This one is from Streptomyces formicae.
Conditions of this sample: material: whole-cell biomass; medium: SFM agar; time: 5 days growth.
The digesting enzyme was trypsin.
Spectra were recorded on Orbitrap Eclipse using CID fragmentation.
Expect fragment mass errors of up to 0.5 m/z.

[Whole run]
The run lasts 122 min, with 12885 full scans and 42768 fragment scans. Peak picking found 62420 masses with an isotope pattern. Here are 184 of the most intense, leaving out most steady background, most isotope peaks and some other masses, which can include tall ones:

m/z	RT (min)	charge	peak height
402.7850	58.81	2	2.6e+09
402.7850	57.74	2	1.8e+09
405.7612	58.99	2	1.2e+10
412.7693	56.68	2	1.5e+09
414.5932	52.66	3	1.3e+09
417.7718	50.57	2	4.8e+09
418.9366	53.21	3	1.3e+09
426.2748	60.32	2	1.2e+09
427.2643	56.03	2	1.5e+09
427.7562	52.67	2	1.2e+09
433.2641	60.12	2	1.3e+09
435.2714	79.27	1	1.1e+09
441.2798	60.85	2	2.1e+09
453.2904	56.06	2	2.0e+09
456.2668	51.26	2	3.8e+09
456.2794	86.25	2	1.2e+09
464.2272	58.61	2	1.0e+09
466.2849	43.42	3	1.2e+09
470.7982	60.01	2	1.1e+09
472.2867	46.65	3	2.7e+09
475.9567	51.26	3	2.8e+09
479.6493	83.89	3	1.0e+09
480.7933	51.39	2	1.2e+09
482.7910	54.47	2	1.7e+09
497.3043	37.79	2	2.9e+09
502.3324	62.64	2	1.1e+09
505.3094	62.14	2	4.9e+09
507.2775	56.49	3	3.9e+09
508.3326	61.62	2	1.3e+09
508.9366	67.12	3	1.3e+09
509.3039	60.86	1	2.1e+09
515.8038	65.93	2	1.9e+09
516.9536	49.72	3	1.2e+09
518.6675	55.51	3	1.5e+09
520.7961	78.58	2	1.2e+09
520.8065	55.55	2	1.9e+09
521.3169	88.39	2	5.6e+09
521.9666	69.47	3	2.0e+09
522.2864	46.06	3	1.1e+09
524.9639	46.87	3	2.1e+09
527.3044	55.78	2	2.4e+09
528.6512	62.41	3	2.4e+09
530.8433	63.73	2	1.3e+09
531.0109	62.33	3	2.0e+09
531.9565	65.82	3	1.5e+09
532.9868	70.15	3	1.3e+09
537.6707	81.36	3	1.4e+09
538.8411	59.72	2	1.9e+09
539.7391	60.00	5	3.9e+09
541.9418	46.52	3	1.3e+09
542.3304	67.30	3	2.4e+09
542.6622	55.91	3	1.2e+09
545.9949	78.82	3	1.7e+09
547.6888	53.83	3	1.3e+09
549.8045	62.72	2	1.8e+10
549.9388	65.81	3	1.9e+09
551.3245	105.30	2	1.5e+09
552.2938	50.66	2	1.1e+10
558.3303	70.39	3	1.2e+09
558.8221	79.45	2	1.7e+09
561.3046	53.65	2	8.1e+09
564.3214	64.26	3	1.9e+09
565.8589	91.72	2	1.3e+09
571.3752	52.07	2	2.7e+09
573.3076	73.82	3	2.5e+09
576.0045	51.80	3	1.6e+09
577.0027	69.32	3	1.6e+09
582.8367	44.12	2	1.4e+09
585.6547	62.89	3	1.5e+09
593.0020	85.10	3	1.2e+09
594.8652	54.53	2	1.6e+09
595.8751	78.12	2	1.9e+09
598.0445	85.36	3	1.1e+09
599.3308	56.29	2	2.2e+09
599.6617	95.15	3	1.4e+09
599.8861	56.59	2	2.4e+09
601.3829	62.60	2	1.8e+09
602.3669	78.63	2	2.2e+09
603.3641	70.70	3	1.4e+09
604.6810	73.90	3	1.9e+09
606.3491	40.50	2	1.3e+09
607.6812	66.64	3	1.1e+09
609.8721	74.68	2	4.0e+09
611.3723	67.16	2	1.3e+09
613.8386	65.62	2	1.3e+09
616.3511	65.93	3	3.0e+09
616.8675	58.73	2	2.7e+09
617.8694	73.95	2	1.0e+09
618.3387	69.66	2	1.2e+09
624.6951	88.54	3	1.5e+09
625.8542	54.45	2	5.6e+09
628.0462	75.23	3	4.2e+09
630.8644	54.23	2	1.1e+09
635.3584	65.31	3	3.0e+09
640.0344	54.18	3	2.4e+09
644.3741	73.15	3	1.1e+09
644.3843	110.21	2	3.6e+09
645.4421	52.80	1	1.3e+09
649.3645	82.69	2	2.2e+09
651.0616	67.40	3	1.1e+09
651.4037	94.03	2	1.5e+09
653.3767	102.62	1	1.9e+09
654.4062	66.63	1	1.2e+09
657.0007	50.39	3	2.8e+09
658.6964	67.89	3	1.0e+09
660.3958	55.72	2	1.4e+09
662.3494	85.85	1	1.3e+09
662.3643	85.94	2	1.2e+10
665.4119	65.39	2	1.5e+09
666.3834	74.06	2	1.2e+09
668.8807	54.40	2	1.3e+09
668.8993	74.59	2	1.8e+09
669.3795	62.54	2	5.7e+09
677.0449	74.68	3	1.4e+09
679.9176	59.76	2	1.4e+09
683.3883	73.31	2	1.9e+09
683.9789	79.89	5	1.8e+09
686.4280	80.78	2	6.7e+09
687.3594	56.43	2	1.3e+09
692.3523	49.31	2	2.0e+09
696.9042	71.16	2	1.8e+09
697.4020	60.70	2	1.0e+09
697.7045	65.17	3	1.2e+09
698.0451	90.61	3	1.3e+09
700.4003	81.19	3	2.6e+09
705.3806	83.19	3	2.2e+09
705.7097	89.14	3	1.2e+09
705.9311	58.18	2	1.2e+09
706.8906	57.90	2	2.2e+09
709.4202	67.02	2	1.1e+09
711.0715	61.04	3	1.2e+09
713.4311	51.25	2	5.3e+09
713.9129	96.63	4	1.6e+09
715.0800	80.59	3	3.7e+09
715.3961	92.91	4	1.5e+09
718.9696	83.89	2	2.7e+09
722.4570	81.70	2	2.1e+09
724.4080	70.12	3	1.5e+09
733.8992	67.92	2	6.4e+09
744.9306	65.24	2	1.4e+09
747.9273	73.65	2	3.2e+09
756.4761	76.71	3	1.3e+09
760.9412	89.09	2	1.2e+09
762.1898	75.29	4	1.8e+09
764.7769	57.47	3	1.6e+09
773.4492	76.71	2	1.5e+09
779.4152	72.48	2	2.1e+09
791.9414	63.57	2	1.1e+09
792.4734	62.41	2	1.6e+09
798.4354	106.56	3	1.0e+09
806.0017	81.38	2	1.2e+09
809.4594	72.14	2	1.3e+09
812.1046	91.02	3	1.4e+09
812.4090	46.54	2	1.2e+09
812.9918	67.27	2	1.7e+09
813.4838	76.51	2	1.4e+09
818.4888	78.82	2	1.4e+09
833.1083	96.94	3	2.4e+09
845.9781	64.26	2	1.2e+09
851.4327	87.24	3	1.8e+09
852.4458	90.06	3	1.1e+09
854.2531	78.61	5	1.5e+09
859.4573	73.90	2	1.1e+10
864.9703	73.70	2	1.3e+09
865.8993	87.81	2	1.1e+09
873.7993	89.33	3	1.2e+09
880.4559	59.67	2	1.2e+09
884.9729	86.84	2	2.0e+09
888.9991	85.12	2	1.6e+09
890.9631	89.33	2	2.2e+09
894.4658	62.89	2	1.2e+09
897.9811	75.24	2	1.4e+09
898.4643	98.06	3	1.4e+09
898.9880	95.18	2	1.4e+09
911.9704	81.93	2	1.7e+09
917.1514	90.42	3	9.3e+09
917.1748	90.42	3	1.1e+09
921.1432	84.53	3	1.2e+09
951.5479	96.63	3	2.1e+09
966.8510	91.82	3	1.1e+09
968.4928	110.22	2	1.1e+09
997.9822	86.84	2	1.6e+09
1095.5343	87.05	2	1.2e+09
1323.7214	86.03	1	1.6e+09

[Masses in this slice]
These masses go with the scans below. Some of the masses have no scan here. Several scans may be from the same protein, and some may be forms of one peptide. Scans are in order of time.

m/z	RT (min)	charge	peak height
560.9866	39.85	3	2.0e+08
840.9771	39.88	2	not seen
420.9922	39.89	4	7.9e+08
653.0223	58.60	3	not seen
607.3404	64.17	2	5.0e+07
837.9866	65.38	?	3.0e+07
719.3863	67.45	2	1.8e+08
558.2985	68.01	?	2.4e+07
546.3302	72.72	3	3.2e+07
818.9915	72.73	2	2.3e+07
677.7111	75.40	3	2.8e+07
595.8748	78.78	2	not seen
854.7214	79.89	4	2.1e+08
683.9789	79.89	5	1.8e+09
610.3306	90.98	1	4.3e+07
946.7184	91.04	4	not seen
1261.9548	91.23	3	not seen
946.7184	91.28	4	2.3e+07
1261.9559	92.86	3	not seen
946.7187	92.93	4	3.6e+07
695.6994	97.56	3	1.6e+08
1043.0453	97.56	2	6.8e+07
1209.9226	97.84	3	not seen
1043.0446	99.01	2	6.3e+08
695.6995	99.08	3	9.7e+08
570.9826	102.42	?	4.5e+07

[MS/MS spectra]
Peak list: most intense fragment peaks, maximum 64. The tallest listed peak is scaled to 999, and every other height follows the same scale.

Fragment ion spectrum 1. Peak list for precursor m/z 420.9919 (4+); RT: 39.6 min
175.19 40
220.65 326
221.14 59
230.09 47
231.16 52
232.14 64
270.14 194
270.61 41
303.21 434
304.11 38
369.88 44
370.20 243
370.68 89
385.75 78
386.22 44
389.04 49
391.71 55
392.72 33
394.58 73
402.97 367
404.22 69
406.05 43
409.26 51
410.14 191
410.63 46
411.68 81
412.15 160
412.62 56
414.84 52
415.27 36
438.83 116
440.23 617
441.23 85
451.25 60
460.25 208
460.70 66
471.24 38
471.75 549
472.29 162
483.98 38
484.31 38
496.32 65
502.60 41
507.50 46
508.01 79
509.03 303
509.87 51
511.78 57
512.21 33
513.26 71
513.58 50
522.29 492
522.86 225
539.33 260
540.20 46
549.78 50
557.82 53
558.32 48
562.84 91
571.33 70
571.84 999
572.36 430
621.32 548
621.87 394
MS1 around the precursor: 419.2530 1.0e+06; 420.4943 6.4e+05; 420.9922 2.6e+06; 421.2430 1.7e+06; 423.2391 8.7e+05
Matches:
1. (+304.21)-RPTPADTVVHAGR, 0.99
Source protein: TolB protein (KY5_0227c, A0A291Q171)
Assigned peaks:
571.84 b(8)++
440.23 y(4)
471.75 b(6)++
621.32 b(9)++
522.29 b(7)++
303.21 y(3)
220.65 y(4)++
539.33 y(5)
370.20 y(7)++
270.14 y(5)++
441.23 y(4) 13C
232.14 y(2)
558.32 b(2)
540.20 y(5) 13C
175.19 y(1)

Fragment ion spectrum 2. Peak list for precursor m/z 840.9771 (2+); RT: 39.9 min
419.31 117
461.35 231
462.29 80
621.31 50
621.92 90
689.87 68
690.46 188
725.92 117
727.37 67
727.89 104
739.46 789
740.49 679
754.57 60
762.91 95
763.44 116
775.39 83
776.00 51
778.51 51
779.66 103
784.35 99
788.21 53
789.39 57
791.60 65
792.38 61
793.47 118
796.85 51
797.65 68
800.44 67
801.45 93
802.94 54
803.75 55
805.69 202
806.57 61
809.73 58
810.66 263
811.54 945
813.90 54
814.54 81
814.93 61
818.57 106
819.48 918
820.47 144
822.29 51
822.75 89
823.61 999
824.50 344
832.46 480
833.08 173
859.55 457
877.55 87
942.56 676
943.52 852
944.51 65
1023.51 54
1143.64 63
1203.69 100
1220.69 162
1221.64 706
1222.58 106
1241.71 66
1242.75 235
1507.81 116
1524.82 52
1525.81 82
Matches:
1. (+304.21)-RPTPADTVVHAGR, 0.90
Source protein: TolB protein (KY5_0227c, A0A291Q171)
Assigned peaks:
739.46 y(7)
942.56 b(6)
832.46 p-H2O++
810.66 b(5)-NH3
461.35 b(1)
1220.69 y(12)
1203.69 y(12)-NH3
462.29 b(1) 13C
1241.71 b(9)

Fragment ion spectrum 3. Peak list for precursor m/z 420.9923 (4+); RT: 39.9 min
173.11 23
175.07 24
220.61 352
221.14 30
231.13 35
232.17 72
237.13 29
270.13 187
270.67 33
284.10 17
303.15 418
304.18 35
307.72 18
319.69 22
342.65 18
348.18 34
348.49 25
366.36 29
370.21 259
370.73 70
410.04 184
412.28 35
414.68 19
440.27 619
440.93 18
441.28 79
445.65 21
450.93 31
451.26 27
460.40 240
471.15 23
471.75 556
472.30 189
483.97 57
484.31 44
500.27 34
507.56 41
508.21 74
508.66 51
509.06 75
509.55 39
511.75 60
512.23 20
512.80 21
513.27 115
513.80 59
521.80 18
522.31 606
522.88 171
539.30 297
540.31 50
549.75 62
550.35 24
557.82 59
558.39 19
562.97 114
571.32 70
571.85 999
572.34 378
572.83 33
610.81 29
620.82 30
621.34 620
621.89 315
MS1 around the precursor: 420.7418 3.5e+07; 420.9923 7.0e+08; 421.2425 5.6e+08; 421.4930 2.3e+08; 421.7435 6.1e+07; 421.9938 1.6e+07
Same precursor as scan 1 and at about the same time. The peaks in common include that scan's y(1), y(2), y(3), y(4), y(4)++, y(5), y(5)++ and y(7)++.
Matches:
1. (+304.21)-RPTPADTVVHAGR, 0.99
Source protein: TolB protein (KY5_0227c, A0A291Q171)
Assigned peaks:
571.85 b(8)++
621.34 b(9)++
440.27 y(4)
522.31 b(7)++
471.75 b(6)++
303.15 y(3)
220.61 y(4)++
539.30 y(5)
370.21 y(7)++
460.40 b(10)+++
270.13 y(5)++
513.27 b(7)-H2O++
232.17 y(2)
175.07 y(1)

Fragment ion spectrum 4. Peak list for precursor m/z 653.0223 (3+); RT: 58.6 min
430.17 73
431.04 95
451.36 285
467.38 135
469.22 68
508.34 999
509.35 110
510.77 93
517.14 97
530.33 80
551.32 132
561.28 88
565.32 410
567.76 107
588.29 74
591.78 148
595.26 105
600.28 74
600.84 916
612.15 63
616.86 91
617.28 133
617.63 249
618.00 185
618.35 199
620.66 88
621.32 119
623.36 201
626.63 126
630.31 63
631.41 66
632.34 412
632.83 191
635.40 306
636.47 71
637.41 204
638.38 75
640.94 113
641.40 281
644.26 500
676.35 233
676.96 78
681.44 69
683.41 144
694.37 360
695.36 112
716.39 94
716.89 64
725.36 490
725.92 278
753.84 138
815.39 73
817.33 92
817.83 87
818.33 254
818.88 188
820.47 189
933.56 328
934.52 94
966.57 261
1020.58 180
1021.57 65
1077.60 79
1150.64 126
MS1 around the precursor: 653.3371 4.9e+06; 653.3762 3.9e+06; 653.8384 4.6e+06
Matches:
1. (+304.21)-VM(+15.99)TPALSGGEGEGK(+304.21), 0.99
Source protein: TolB protein (KY5_0227c, A0A291Q171)
Assigned peaks:
508.34 y(2)
725.36 b(12)++
632.34 b(10)++
694.37 y(4)
933.56 b(6)
451.36 y(1)
637.41 y(3)
623.36 b(10)-H2O++
820.47 b(5)
1020.58 b(7)
753.84 b(13)++
551.32 b(2)
695.36 y(4) 13C
509.35 y(2) 13C
567.76 b(9)++
934.52 b(6) 13C
716.39 b(12)-H2O++
510.77 b(7)++
530.33 b(8)-H2O++
1077.60 b(8)
638.38 y(3) 13C
469.22 y(7)++
1021.57 b(7) 13C

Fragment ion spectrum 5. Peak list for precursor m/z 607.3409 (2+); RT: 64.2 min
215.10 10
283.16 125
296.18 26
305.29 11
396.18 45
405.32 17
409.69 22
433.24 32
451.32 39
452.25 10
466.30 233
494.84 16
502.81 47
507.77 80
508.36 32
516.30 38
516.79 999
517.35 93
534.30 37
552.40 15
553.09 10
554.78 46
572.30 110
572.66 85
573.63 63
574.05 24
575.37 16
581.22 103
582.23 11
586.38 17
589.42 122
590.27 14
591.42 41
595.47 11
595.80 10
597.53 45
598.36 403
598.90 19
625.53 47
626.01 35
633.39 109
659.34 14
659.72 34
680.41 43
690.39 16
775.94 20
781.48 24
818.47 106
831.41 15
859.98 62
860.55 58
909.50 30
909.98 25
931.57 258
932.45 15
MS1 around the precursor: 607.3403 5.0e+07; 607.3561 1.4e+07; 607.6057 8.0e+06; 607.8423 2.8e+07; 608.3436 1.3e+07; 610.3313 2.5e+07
Matches:
1. (+304.21)-QTVGQLTY, 0.99
Source protein: TolB protein (KY5_0227c, A0A291Q171)
Assigned peaks:
598.36 p-H2O++
931.57 b(6)
283.16 y(2)
633.39 b(3)
818.47 b(5)
581.22 y(5)
517.35 b(2)-NH3
396.18 y(3)
680.41 y(6)
516.30 b(2)-H2O
534.30 b(2)
433.24 b(1)
781.48 y(7)
690.39 b(4)
932.45 b(6) 13C
582.23 y(5) 13C

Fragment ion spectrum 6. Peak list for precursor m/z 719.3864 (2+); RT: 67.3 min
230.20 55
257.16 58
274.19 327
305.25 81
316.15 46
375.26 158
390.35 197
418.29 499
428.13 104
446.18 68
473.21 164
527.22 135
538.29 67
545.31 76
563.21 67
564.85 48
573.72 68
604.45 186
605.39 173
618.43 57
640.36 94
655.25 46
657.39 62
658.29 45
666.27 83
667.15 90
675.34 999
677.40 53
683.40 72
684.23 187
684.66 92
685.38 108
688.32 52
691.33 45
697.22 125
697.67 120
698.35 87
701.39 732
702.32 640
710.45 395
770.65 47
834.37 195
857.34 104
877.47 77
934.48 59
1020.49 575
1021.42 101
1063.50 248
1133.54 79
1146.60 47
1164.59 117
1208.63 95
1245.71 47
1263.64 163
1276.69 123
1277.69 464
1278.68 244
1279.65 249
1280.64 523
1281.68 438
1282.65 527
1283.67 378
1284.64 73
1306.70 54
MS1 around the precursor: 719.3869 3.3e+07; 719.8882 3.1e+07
Matches:
1. (+304.21)-LWDGTGETVR, 0.95
Source protein: TolB protein (KY5_0227c, A0A291Q171)
Assigned peaks:
701.39 b(3)-H2O
1020.49 y(9)
418.29 b(1)
710.45 p-H2O++
274.19 y(2)
1063.50 b(7)
390.35 a(1)
834.37 y(8)
604.45 b(2)
1263.64 b(9)
375.26 y(3)
1164.59 b(8)
1021.42 y(9) 13C
877.47 b(5)
934.48 b(6)
257.16 y(2)-NH3
1245.71 b(9)-H2O
1146.60 b(8)-H2O
691.33 a(3)

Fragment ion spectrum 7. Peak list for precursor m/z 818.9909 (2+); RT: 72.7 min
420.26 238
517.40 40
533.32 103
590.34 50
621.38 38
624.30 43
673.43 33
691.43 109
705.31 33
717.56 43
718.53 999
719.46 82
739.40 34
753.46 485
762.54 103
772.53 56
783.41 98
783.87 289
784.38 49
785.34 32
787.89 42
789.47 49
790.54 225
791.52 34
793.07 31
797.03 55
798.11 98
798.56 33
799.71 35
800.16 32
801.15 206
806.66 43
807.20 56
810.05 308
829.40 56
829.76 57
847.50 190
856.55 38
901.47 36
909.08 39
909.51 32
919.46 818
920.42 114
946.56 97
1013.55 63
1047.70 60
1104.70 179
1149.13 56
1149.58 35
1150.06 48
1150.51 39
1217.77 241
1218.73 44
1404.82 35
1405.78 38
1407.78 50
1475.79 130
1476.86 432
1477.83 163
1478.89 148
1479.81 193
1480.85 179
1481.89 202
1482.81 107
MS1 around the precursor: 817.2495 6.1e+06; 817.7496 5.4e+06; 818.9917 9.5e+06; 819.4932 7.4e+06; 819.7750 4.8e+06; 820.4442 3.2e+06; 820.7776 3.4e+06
Matches:
1. (+304.21)-DLGTVEPGK(+304.21)L, 0.99
Source protein: TolB protein (KY5_0227c, A0A291Q171)
Assigned peaks:
718.53 y(4)
919.46 b(6)
753.46 b(9)++
810.05 p-H2O++
1217.77 y(9)
420.26 b(1)
790.54 b(5)
847.50 y(5)
1104.70 y(8)
920.42 b(6) 13C
691.43 b(4)
762.54 a(5)
533.32 b(2)
946.56 y(6)
719.46 y(4) 13C
1047.70 y(7)
772.53 b(5)-H2O
590.34 b(3)
1218.73 y(9) 13C
621.38 y(3)
901.47 b(6)-H2O
791.52 b(5) 13C
673.43 b(4)-H2O

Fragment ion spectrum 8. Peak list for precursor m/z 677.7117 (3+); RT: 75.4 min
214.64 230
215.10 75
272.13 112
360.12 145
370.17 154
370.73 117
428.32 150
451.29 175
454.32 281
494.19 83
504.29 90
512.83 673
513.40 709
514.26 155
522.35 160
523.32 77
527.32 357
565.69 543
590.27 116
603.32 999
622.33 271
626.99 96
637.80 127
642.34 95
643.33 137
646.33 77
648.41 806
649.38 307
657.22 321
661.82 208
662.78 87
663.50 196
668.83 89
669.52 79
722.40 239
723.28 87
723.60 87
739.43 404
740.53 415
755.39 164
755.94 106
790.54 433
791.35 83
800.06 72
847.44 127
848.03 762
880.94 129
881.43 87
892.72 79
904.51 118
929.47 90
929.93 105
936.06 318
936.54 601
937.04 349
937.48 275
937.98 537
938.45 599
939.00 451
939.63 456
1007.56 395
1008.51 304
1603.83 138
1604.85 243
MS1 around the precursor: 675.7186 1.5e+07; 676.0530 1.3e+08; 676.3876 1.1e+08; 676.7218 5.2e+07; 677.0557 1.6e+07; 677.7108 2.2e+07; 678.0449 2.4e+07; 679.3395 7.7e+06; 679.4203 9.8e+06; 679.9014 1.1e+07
Matches:
1. (+304.21)-ETIPFDATLPVDRPR, 0.99
Source protein: TolB protein (KY5_0227c, A0A291Q171)
Assigned peaks:
648.41 b(3)
512.83 y(9)++
739.43 y(6)
1007.56 b(6)
649.38 b(3) 13C
1008.51 b(6) 13C
722.40 y(6)-NH3
214.64 y(3)++
370.17 y(6)++
428.32 y(3)
1603.83 b(12)
880.94 b(13)++
637.80 b(9)-H2O++
590.27 b(8)++
272.13 y(2)
642.34 y(5)
929.47 b(14)++
723.28 y(6)-NH3 13C
892.72 b(5)

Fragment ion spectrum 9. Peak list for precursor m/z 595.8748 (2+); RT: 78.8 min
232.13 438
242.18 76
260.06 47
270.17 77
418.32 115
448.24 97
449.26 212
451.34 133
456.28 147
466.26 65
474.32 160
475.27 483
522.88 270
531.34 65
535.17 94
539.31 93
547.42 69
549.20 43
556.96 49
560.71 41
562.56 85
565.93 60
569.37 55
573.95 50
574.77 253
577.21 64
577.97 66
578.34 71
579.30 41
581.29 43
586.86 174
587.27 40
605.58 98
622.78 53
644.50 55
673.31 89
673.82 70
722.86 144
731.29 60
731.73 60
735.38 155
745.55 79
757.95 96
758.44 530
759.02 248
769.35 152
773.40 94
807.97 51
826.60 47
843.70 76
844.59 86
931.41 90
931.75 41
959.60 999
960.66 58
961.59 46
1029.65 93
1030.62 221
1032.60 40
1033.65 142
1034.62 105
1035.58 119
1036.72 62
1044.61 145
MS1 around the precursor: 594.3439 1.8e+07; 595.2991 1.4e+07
Matches:
1. (+304.21)-LLLTVDGR, 0.99
Source protein: TolB protein (KY5_0227c, A0A291Q171)
Assigned peaks:
959.60 b(6)
232.13 y(2)
586.86 p-H2O++
418.32 b(1)
773.40 y(7)
844.59 b(5)
745.55 b(4)
547.42 y(5)
531.34 b(2)
960.66 b(6) 13C
644.50 b(3)
826.60 b(5)-H2O

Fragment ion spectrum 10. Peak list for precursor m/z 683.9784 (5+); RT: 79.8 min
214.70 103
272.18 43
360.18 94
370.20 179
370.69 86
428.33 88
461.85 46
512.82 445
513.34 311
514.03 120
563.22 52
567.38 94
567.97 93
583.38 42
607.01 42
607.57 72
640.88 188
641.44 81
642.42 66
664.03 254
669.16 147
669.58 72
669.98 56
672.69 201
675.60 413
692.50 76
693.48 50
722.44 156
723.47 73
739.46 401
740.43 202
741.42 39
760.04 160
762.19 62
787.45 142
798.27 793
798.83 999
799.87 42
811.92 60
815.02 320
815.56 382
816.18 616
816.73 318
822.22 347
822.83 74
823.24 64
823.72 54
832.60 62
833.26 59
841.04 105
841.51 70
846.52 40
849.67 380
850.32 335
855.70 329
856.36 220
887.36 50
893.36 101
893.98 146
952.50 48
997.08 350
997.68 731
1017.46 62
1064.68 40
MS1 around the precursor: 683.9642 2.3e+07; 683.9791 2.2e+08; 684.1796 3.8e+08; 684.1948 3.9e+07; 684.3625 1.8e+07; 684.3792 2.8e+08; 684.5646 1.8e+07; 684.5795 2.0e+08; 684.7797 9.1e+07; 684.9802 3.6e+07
Compared with scan 8, the neutral mass is about 1384.74 Da heavier. Shared peaks include scan 8's y(2), y(3), y(3)++, y(6), y(6)++ and y(9)++.
Matches:
1. (+304.21)-FTLVRPDRPTTTETIPFDATLPVDRPR, 0.99
Source protein: TolB protein (KY5_0227c, A0A291Q171)
Assigned peaks:
798.27 b(18)+++
512.82 y(9)++
739.46 y(6)
997.08 b(24)+++
822.22 b(19)+++
855.70 b(20)+++
740.43 y(6) 13C
640.88 b(14)+++
370.20 y(6)++
760.04 b(17)+++
722.44 y(6)-NH3
214.70 y(3)++
893.36 b(21)+++
567.38 b(7)++
428.33 y(3)
692.50 y(12)++
723.47 y(6)-NH3 13C
832.60 y(22)+++
272.18 y(2)

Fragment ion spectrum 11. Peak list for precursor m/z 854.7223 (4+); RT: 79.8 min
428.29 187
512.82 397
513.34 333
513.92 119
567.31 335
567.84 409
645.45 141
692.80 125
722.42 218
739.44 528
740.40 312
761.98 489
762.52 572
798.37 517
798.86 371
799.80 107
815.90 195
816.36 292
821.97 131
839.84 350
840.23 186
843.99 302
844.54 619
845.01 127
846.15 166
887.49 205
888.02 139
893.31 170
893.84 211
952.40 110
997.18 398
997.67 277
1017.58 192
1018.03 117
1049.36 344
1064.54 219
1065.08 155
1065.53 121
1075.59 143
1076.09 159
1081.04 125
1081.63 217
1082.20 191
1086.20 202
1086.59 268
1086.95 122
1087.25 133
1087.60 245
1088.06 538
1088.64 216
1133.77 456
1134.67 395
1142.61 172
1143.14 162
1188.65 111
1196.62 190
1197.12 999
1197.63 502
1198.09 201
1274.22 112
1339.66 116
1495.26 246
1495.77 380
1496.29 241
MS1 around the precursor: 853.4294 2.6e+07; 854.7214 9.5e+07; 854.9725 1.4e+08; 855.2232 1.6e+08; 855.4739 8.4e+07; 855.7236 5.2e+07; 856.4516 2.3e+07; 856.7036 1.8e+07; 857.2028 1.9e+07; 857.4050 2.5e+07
The same neutral mass as scan 10, in a different charge state and at about the same time. Recurring here: scan 10's b(7)++, b(18)+++, b(19)+++, b(21)+++, b(24)+++, y(3), y(6) and y(9)++.
Matches:
1. (+304.21)-FTLVRPDRPTTTETIPFDATLPVDRPR, 0.90
Source protein: TolB protein (KY5_0227c, A0A291Q171)
Assigned peaks:
1197.12 b(18)++
739.44 y(6)
798.37 b(18)+++
761.98 y(20)+++
1133.77 b(7)
997.18 b(24)+++
512.82 y(9)++
1134.67 b(7) 13C
567.31 b(7)++
740.40 y(6) 13C
1495.26 b(24)++
1064.54 y(19)++
722.42 y(6)-NH3
428.29 y(3)
1142.61 y(20)++
893.31 b(21)+++
645.45 b(8)++
821.97 b(19)+++
1339.66 b(21)++

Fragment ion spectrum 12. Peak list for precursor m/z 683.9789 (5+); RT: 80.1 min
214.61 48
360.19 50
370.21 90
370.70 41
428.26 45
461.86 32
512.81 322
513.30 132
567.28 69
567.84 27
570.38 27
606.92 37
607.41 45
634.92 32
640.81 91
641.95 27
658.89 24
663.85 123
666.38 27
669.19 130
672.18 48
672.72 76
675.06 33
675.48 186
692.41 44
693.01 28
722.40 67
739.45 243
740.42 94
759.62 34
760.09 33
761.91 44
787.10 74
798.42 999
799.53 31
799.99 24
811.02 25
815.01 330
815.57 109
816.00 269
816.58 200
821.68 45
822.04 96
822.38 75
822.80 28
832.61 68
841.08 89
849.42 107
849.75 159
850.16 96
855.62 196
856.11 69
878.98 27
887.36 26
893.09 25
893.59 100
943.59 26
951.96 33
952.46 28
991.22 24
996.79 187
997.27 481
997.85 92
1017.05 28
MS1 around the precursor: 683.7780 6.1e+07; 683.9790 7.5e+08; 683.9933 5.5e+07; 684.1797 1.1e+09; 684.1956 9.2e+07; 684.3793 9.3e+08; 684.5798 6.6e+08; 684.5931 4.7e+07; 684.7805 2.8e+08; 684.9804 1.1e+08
The same neutral mass as scan 11, at another charge and at about the same time. Recurring here: scan 11's b(18)+++, b(19)+++, b(24)+++, y(3), y(6) and y(9)++.
Matches:
1. (+304.21)-FTLVRPDRPTTTETIPFDATLPVDRPR, 0.99
Source protein: TolB protein (KY5_0227c, A0A291Q171)
Assigned peaks:
798.42 b(18)+++
997.27 b(24)+++
512.81 y(9)++
739.45 y(6)
893.59 a(5) or b(21)+++
822.04 b(19)+++
740.42 y(6) 13C
640.81 b(14)+++
370.21 y(6)++
722.40 y(6)-NH3
428.26 y(3)
1017.05 b(15)++
666.38 b(3)

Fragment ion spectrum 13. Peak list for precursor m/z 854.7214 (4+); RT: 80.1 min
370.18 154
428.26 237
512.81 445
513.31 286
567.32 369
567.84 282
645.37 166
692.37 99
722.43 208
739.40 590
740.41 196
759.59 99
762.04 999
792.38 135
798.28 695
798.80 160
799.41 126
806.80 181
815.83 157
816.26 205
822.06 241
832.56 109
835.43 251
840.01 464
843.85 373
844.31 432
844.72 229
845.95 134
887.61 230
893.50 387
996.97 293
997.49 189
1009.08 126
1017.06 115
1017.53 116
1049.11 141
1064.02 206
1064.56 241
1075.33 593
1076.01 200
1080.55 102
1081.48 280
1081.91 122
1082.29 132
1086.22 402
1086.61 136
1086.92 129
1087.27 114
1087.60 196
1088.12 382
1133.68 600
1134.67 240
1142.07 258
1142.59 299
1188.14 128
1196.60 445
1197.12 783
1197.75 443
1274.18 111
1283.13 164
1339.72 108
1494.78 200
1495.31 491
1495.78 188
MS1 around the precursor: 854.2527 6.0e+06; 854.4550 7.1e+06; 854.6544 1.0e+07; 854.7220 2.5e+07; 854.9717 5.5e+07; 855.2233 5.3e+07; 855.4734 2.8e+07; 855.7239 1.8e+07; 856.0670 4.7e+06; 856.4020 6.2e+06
Same neutral mass as scan 10, at another charge and at about the same time. Shared peaks include that scan's b(19)+++, b(21)+++, y(3), y(6), y(6)++, y(9)++, y(12)++ and y(22)+++.
Matches:
1. (+304.21)-FTLVRPDRPTTTETIPFDATLPVDRPR, 0.99
Source protein: TolB protein (KY5_0227c, A0A291Q171)
Assigned peaks:
762.04 y(20)+++
1197.12 b(18)++
798.28 b(18)+++
1133.68 b(7)
739.40 y(6)
512.81 y(9)++
893.50 b(21)+++
567.32 b(7)++
1142.59 y(20)++
1081.48 b(26)+++
835.43 y(7)-NH3
822.06 b(19)+++
1134.67 b(7) 13C
428.26 y(3)
722.43 y(6)-NH3
1064.02 y(19)++
1494.78 b(24)++
740.41 y(6) 13C
645.37 b(8)++
1283.13 b(20)++
370.18 y(6)++
1049.11 b(25)+++
1017.53 b(15)++
832.56 y(22)+++
1339.72 b(21)++
692.37 y(12)++

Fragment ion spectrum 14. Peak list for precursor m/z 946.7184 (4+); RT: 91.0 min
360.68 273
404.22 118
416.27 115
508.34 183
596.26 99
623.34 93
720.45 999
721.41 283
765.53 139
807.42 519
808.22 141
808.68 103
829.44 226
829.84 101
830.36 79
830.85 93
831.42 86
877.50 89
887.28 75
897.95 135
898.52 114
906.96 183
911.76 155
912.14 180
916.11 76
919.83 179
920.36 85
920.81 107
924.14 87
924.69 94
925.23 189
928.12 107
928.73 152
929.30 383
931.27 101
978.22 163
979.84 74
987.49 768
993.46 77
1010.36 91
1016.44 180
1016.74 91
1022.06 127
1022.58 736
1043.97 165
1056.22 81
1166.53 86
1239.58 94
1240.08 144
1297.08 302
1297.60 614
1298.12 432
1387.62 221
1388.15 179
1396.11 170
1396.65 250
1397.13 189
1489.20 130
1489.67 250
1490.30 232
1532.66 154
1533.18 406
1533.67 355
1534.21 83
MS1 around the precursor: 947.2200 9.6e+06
Matches:
1. (+304.21)-RVTGLPGQDGPFQDGAWEDFDPTWSPDGK(+304.21), 0.99
Source protein: TolB protein (KY5_0227c, A0A291Q171)
Assigned peaks:
720.45 y(4)
1297.60 b(21)++
807.42 y(5)
1533.18 b(25)++
1533.67 y(25)++
721.41 y(4) 13C
360.68 y(4)++
1396.65 b(23)++
1489.67 b(24)++
829.44 b(13)++
508.34 y(2)
1043.97 b(17)++
978.22 y(14)++
928.73 b(6)
1240.08 b(20)++
765.53 b(12)++
404.22 y(5)++
416.27 b(5)++
623.34 y(3)
1166.53 b(19)++
831.42 b(5)
993.46 y(6)
887.28 b(14)++

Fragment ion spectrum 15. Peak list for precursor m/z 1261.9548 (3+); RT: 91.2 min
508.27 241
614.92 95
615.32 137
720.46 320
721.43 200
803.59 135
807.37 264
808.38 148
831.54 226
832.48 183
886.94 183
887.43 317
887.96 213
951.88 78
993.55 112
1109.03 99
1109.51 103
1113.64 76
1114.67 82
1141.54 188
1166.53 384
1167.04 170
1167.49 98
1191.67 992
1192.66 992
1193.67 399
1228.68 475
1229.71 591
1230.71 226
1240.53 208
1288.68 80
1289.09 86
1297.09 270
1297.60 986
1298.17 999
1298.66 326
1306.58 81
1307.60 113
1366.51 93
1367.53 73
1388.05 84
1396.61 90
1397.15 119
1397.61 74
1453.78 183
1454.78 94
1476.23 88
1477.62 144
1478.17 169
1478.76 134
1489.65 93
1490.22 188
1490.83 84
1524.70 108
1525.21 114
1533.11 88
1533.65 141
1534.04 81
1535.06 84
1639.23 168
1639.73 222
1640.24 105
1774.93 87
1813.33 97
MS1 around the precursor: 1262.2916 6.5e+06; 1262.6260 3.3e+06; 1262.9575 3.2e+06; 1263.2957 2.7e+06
Same neutral mass as scan 14, in a different charge state and at about the same time. Recurring here: that scan's b(21)++, b(23)++, b(24)++, y(2), y(4), y(5), y(6) and y(25)++.
Matches:
1. (+304.21)-RVTGLPGQDGPFQDGAWEDFDPTWSPDGK(+304.21), 0.90
Source protein: TolB protein (KY5_0227c, A0A291Q171)
Assigned peaks:
1191.67 y(8)
1297.60 b(21)++
1228.68 b(9)
1166.53 b(19)++
720.46 y(4)
887.43 b(14)++
807.37 y(5)
508.27 y(2)
831.54 b(5)
1453.78 y(10)
1639.23 b(27)++
808.38 y(5) 13C
1477.62 y(24)++
1533.65 y(25)++
615.32 b(9)++
803.59 a(5)
993.55 y(6)
1524.70 y(25)-H2O++ or b(25)-NH3++
1109.03 b(18)++
1454.78 y(10) 13C
1489.65 b(24)++
1396.61 b(23)++
1306.58 y(9)
1113.64 b(8)

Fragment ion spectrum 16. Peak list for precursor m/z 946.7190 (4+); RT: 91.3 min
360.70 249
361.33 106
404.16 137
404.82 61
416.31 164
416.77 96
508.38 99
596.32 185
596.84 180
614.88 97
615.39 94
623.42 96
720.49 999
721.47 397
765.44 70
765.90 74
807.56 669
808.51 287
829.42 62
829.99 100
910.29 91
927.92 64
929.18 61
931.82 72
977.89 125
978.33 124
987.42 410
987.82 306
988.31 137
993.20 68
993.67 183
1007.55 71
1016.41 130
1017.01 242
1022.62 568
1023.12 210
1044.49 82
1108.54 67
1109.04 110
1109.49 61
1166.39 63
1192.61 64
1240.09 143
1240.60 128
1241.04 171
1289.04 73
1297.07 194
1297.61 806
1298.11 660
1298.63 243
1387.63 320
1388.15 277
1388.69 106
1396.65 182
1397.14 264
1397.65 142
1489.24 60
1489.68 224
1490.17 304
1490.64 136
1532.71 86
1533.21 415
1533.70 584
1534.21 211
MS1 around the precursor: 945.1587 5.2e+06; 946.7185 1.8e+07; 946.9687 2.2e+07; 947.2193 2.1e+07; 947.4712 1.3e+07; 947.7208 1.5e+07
Same precursor as scan 14 and at about the same time. Shared peaks include that scan's y(2), y(3), y(4), y(4)++, y(5), y(6), y(14)++ and y(25)++.
Matches:
1. (+304.21)-RVTGLPGQDGPFQDGAWEDFDPTWSPDGK(+304.21), 0.99
Source protein: TolB protein (KY5_0227c, A0A291Q171)
Assigned peaks:
720.49 y(4)
1297.61 b(21)++
807.56 y(5)
1533.70 y(25)++
1533.21 b(25)++
721.47 y(4) 13C
808.51 y(5) 13C
360.70 y(4)++
1489.68 b(24)++
596.32 y(8)++
993.67 y(6)
1396.65 b(23)++
416.31 b(5)++
1240.09 b(20)++
977.89 y(14)++
1109.04 b(18)++
508.38 y(2)
614.88 b(9)++
623.42 y(3)
1044.49 b(17)++
765.90 b(12)++
1192.61 y(18)-H2O++
1166.39 b(19)++
829.42 b(13)++

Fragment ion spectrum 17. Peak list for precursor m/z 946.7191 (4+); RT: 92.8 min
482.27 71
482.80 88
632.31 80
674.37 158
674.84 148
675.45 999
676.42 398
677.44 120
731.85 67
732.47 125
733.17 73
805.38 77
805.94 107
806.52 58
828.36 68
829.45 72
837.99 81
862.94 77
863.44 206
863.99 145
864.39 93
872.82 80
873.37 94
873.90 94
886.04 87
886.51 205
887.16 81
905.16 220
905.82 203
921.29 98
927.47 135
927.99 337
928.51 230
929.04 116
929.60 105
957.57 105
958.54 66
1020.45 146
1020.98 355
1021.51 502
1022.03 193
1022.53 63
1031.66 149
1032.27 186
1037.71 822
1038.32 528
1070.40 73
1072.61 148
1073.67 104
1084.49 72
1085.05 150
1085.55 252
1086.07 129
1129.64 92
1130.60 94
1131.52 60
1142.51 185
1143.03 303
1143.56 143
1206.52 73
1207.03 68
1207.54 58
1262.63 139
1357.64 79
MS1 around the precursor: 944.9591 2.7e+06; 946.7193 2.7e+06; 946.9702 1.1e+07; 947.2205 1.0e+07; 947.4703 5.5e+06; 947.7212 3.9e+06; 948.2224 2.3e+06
Matches:
1. (+304.21)-VTGLPGQDGPFQDGAWEDFDPTWSPDGK(+304.21)R, 0.99
Source protein: TolB protein (KY5_0227c, A0A291Q171)
Assigned peaks:
675.45 b(4)
1021.51 b(17)-H2O++
676.42 b(4) 13C
1020.98 y(14)++
1142.51 y(17)++
674.37 y(9)++
1072.61 b(8)
863.99 b(15)-H2O++
927.47 y(13)++
957.57 b(7)
1073.67 b(8) 13C
873.37 b(15)++
1129.64 b(9)
886.04 y(20)+++
862.94 y(12)++
805.38 y(11)++
1206.52 y(18)++
829.45 b(6)
1084.49 y(16)++
482.27 y(6)++
828.36 b(14)-H2O++
731.85 y(10)++
958.54 b(7) 13C

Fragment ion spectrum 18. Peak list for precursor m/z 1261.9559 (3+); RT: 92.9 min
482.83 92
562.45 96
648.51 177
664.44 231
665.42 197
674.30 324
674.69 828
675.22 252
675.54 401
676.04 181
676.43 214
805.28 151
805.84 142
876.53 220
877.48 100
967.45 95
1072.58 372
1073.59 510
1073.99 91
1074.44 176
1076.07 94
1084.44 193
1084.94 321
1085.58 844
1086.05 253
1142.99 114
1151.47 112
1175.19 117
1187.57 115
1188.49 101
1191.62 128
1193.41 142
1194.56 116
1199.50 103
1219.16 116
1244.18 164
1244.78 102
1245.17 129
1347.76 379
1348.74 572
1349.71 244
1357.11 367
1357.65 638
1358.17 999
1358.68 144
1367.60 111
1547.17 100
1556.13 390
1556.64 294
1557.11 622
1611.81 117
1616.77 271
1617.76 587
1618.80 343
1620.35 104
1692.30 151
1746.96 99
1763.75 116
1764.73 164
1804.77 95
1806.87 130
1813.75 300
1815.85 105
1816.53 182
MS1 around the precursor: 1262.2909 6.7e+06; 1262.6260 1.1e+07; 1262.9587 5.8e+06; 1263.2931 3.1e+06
Same neutral mass as scan 17, at another charge and at about the same time. Recurring here: scan 17's b(8), y(9)++ and y(16)++.
Matches:
1. (+304.21)-VTGLPGQDGPFQDGAWEDFDPTWSPDGK(+304.21)R, 0.90
Source protein: TolB protein (KY5_0227c, A0A291Q171)
Assigned peaks:
1347.76 y(9)
1072.58 b(8)
1357.11 y(21)++
674.30 y(9)++
1084.94 y(16)++
1616.77 b(13)
664.44 y(3)
876.53 y(5)
1611.81 y(26)++
1219.16 b(20)++
877.48 y(5) 13C
562.45 b(3)

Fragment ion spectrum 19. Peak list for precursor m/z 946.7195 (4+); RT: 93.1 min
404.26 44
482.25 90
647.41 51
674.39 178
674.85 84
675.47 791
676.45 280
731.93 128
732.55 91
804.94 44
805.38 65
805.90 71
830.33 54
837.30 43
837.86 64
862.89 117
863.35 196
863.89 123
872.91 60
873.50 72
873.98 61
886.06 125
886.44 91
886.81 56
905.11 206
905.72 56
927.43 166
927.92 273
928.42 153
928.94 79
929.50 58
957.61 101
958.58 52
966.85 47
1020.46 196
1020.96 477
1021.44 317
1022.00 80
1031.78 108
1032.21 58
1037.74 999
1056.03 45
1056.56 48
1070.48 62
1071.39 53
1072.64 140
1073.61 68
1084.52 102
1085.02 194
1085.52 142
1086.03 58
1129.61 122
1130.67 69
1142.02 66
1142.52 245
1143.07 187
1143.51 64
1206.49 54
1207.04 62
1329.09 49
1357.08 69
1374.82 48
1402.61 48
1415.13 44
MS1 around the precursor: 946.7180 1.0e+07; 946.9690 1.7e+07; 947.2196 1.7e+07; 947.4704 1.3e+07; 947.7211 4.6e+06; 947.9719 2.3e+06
Same precursor as scan 17 and at about the same time. Recurring here: that scan's y(6)++, y(9)++, y(10)++, y(12)++, y(13)++, y(14)++, y(17)++ and y(20)+++.
Matches:
1. (+304.21)-VTGLPGQDGPFQDGAWEDFDPTWSPDGK(+304.21)R, 0.99
Source protein: TolB protein (KY5_0227c, A0A291Q171)
Assigned peaks:
675.47 b(4)
1020.96 y(14)++
1021.44 b(17)-H2O++
676.45 b(4) 13C
1142.52 y(17)++
905.11 y(21)+++
1085.02 y(16)++
674.39 y(9)++
927.43 y(13)++
1072.64 b(8)
731.93 y(10)++
886.06 y(20)+++
863.89 b(15)-H2O++
1129.61 b(9)
862.89 y(12)++
957.61 b(7)
482.25 y(6)++
1130.67 b(9) 13C
1073.61 b(8) 13C
872.91 b(15)++
958.58 b(7) 13C
1056.03 y(15)++
404.26 b(1)

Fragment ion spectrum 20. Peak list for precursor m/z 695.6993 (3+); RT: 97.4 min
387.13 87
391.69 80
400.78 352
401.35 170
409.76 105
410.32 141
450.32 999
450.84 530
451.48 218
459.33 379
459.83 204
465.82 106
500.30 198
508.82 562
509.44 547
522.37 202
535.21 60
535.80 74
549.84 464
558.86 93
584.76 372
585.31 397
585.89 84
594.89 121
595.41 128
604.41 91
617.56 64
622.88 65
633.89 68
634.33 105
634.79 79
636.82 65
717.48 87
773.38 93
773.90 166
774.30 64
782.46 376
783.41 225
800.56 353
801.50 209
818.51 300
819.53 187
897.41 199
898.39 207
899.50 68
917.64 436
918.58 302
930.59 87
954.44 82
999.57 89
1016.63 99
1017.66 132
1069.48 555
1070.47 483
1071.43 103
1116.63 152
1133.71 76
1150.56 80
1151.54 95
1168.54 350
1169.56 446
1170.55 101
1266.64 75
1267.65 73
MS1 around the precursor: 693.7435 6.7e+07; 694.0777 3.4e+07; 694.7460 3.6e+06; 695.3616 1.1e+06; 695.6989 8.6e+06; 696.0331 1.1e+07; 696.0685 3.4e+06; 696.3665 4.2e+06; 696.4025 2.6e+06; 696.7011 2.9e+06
Matches:
1. (+304.21)-LADLTVVDGDPFTDFR, 0.99
Source protein: TolB protein (KY5_0227c, A0A291Q171)
Assigned peaks:
1069.48 y(9)
917.64 b(6)
782.46 y(6)
584.76 y(10)++
1168.54 y(10)
918.58 b(6) 13C
818.51 b(5)
783.41 y(6) 13C
897.41 y(7)
819.53 b(5) 13C
594.89 b(9)++
634.33 y(11)++
1016.63 b(7)
1151.54 y(10)-NH3
604.41 b(3)
717.48 b(4)
954.44 y(8)
391.69 y(6)++
1150.56 y(10)-H2O
535.21 y(9)++

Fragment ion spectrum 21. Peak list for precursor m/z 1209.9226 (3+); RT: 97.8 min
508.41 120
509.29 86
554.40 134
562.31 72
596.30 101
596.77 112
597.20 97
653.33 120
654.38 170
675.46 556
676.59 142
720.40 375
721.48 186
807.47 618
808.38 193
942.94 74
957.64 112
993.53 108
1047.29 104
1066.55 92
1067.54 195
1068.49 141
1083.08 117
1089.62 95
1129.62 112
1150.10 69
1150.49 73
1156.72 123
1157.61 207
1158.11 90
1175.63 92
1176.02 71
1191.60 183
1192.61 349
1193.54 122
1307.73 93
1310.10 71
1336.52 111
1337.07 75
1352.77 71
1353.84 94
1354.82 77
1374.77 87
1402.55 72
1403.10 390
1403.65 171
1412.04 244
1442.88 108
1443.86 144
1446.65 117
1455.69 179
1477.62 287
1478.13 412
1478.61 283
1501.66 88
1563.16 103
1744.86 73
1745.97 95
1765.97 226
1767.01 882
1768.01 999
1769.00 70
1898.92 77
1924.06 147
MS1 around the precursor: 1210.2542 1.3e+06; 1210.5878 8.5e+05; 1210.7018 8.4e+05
Compared with scan 15, the neutral mass is about 156.10 Da lighter. The peaks in common include scan 15's y(2), y(4), y(5), y(6), y(8) and y(24)++. Shifted by that mass: that scan's b(5) to 675.46 (b(4) here), b(8) to 957.64 (b(7) here).
Matches:
1. (+304.21)-VTGLPGQDGPFQDGAWEDFDPTWSPDGK(+304.21), 0.90
Source protein: TolB protein (KY5_0227c, A0A291Q171)
Assigned peaks:
807.47 y(5)
675.46 b(4)
720.40 y(4)
1192.61 y(18)-H2O++
1477.62 y(24)++
808.38 y(5) 13C
721.48 y(4) 13C
1191.60 y(8)
676.59 b(4) 13C
508.41 y(2)
1129.62 b(9)
957.64 b(7)
1336.52 y(21)++
993.53 y(6)
596.30 y(8)++
1745.97 b(15) 13C
1501.66 b(12)
1744.86 b(15)
562.31 b(3)

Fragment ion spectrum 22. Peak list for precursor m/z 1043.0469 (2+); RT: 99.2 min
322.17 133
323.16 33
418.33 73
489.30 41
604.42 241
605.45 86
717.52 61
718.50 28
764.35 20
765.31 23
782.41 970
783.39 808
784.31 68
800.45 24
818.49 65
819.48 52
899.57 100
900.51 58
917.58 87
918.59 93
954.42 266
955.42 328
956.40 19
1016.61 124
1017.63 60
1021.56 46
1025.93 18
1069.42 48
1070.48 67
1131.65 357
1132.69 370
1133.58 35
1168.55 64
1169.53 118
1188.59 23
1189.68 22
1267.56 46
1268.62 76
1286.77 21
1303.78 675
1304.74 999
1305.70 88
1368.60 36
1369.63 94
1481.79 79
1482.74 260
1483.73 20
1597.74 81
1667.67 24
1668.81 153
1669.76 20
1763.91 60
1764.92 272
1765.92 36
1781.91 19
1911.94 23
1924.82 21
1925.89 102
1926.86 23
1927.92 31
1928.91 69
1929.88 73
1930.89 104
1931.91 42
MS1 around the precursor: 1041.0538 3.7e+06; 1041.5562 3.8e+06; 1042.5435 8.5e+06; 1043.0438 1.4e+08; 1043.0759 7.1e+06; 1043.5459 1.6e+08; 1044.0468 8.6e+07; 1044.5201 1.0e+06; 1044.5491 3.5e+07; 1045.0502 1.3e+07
The same neutral mass as scan 20, in a different charge state, but 2 min later. Shared peaks include that scan's b(4), b(5), b(6), b(7), y(6), y(8), y(9) and y(10).
Matches:
1. (+304.21)-LADLTVVDGDPFTDFR, 0.99
Source protein: TolB protein (KY5_0227c, A0A291Q171)
Assigned peaks:
782.41 y(6)
1303.78 b(10)
1131.65 b(8)
954.42 y(8)
604.42 b(3)
322.17 y(2)
1016.61 b(7)
899.57 b(6)-H2O
917.58 b(6)
605.45 b(3) 13C
1481.79 y(13)
418.33 b(1)
818.49 b(5)
1168.55 y(10)
717.52 b(4)
1017.63 b(7) 13C
1763.91 b(14)
1069.42 y(9)
1267.56 y(11)
489.30 b(2)
1368.60 y(12)
718.50 b(4) 13C
800.45 b(5)-H2O
1667.67 y(15)
1188.59 b(9)
765.31 y(6)-NH3
764.35 y(6)-H2O

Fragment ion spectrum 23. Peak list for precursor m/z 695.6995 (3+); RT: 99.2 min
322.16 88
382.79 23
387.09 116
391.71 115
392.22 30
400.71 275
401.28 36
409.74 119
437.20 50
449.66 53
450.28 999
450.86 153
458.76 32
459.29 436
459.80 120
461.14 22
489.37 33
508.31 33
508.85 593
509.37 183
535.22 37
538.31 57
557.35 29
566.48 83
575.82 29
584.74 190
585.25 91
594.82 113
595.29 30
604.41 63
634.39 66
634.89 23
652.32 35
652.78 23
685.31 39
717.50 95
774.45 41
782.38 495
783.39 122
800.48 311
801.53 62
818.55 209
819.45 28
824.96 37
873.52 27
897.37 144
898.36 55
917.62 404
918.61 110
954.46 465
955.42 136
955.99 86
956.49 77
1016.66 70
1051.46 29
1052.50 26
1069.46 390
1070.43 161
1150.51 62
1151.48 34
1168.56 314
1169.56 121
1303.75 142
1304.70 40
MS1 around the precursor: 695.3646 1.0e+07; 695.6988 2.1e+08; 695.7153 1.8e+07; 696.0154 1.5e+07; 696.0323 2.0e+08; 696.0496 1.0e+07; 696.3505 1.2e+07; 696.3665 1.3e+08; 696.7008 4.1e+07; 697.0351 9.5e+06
Same precursor as scan 20, but 2 min later. The peaks in common include that scan's y(6)++, y(7), y(8), y(9), y(9)++, y(10), y(10)++ and y(11)++.
Matches:
1. (+304.21)-LADLTVVDGDPFTDFR, 0.99
Source protein: TolB protein (KY5_0227c, A0A291Q171)
Assigned peaks:
508.85 b(7)++
782.38 y(6)
954.46 y(8)
459.29 b(6)++
917.62 b(6)
1069.46 y(9)
1168.56 y(10)
800.48 b(5)-H2O
818.55 b(5)
584.74 y(10)++
1070.43 y(9) 13C
897.37 y(7)
1303.75 b(10)
955.42 y(8) 13C
783.39 y(6) 13C
1169.56 y(10) 13C
409.74 b(5)++
391.71 y(6)++
594.82 b(9)++
918.61 b(6) 13C
717.50 b(4)
322.16 y(2)
955.99 b(15)++
566.48 b(8)++
1016.66 b(7)
634.39 y(11)++
604.41 b(3)
1150.51 y(10)-H2O
801.53 b(5)-H2O 13C
538.31 y(4)
898.36 y(7) 13C
437.20 y(3)
774.45 b(12)++
1304.70 b(10) 13C
685.31 y(5)
535.22 y(9)++
824.96 b(13)++
652.32 b(10)++
1151.48 y(10)-H2O 13C
489.37 b(2)
1051.46 y(9)-H2O
575.82 y(10)-H2O++
557.35 b(8)-H2O++
819.45 b(5) 13C
873.52 b(14)-H2O++

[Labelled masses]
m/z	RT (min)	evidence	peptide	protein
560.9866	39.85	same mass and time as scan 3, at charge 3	(+304.21)-RPTPADTVVHAGR	TolB protein (A0A291Q171)
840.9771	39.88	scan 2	(+304.21)-RPTPADTVVHAGR	TolB protein (A0A291Q171)
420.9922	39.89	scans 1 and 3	(+304.21)-RPTPADTVVHAGR	TolB protein (A0A291Q171)
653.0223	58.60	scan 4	(+304.21)-VM(+15.99)TPALSGGEGEGK(+304.21)	TolB protein (A0A291Q171)
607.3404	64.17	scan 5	(+304.21)-QTVGQLTY	TolB protein (A0A291Q171)
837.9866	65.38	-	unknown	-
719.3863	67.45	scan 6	(+304.21)-LWDGTGETVR	TolB protein (A0A291Q171)
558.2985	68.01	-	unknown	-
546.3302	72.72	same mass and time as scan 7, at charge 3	(+304.21)-DLGTVEPGK(+304.21)L	TolB protein (A0A291Q171)
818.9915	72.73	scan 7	(+304.21)-DLGTVEPGK(+304.21)L	TolB protein (A0A291Q171)
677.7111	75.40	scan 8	(+304.21)-ETIPFDATLPVDRPR	TolB protein (A0A291Q171)
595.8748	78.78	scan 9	(+304.21)-LLLTVDGR	TolB protein (A0A291Q171)
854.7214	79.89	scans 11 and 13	(+304.21)-FTLVRPDRPTTTETIPFDATLPVDRPR	TolB protein (A0A291Q171)
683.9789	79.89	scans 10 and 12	(+304.21)-FTLVRPDRPTTTETIPFDATLPVDRPR	TolB protein (A0A291Q171)
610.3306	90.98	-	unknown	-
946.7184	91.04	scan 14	(+304.21)-RVTGLPGQDGPFQDGAWEDFDPTWSPDGK(+304.21)	TolB protein (A0A291Q171)
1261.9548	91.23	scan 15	(+304.21)-RVTGLPGQDGPFQDGAWEDFDPTWSPDGK(+304.21)	TolB protein (A0A291Q171)
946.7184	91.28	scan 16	(+304.21)-RVTGLPGQDGPFQDGAWEDFDPTWSPDGK(+304.21)	TolB protein (A0A291Q171)
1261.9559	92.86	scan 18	(+304.21)-VTGLPGQDGPFQDGAWEDFDPTWSPDGK(+304.21)R	TolB protein (A0A291Q171)
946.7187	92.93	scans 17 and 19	(+304.21)-VTGLPGQDGPFQDGAWEDFDPTWSPDGK(+304.21)R	TolB protein (A0A291Q171)
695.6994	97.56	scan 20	(+304.21)-LADLTVVDGDPFTDFR	TolB protein (A0A291Q171)
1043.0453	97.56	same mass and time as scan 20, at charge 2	(+304.21)-LADLTVVDGDPFTDFR	TolB protein (A0A291Q171)
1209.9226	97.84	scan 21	(+304.21)-VTGLPGQDGPFQDGAWEDFDPTWSPDGK(+304.21)	TolB protein (A0A291Q171)
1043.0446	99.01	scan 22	(+304.21)-LADLTVVDGDPFTDFR	TolB protein (A0A291Q171)
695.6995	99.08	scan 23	(+304.21)-LADLTVVDGDPFTDFR	TolB protein (A0A291Q171)
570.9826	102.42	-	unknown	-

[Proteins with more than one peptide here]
- Scans 1, 2, 3, 4, 5, 6, 7, 8, 9, 10, 11, 12, 13, 14, 15, 16, 17, 18, 19, 20, 21, 22 and 23: 12 peptides of TolB protein (KY5_0227c, A0A291Q171). These scans cover residues 181-210, 255-268, 315-349, 638-660, 717-724 and 994-1018 of its 1080 residues.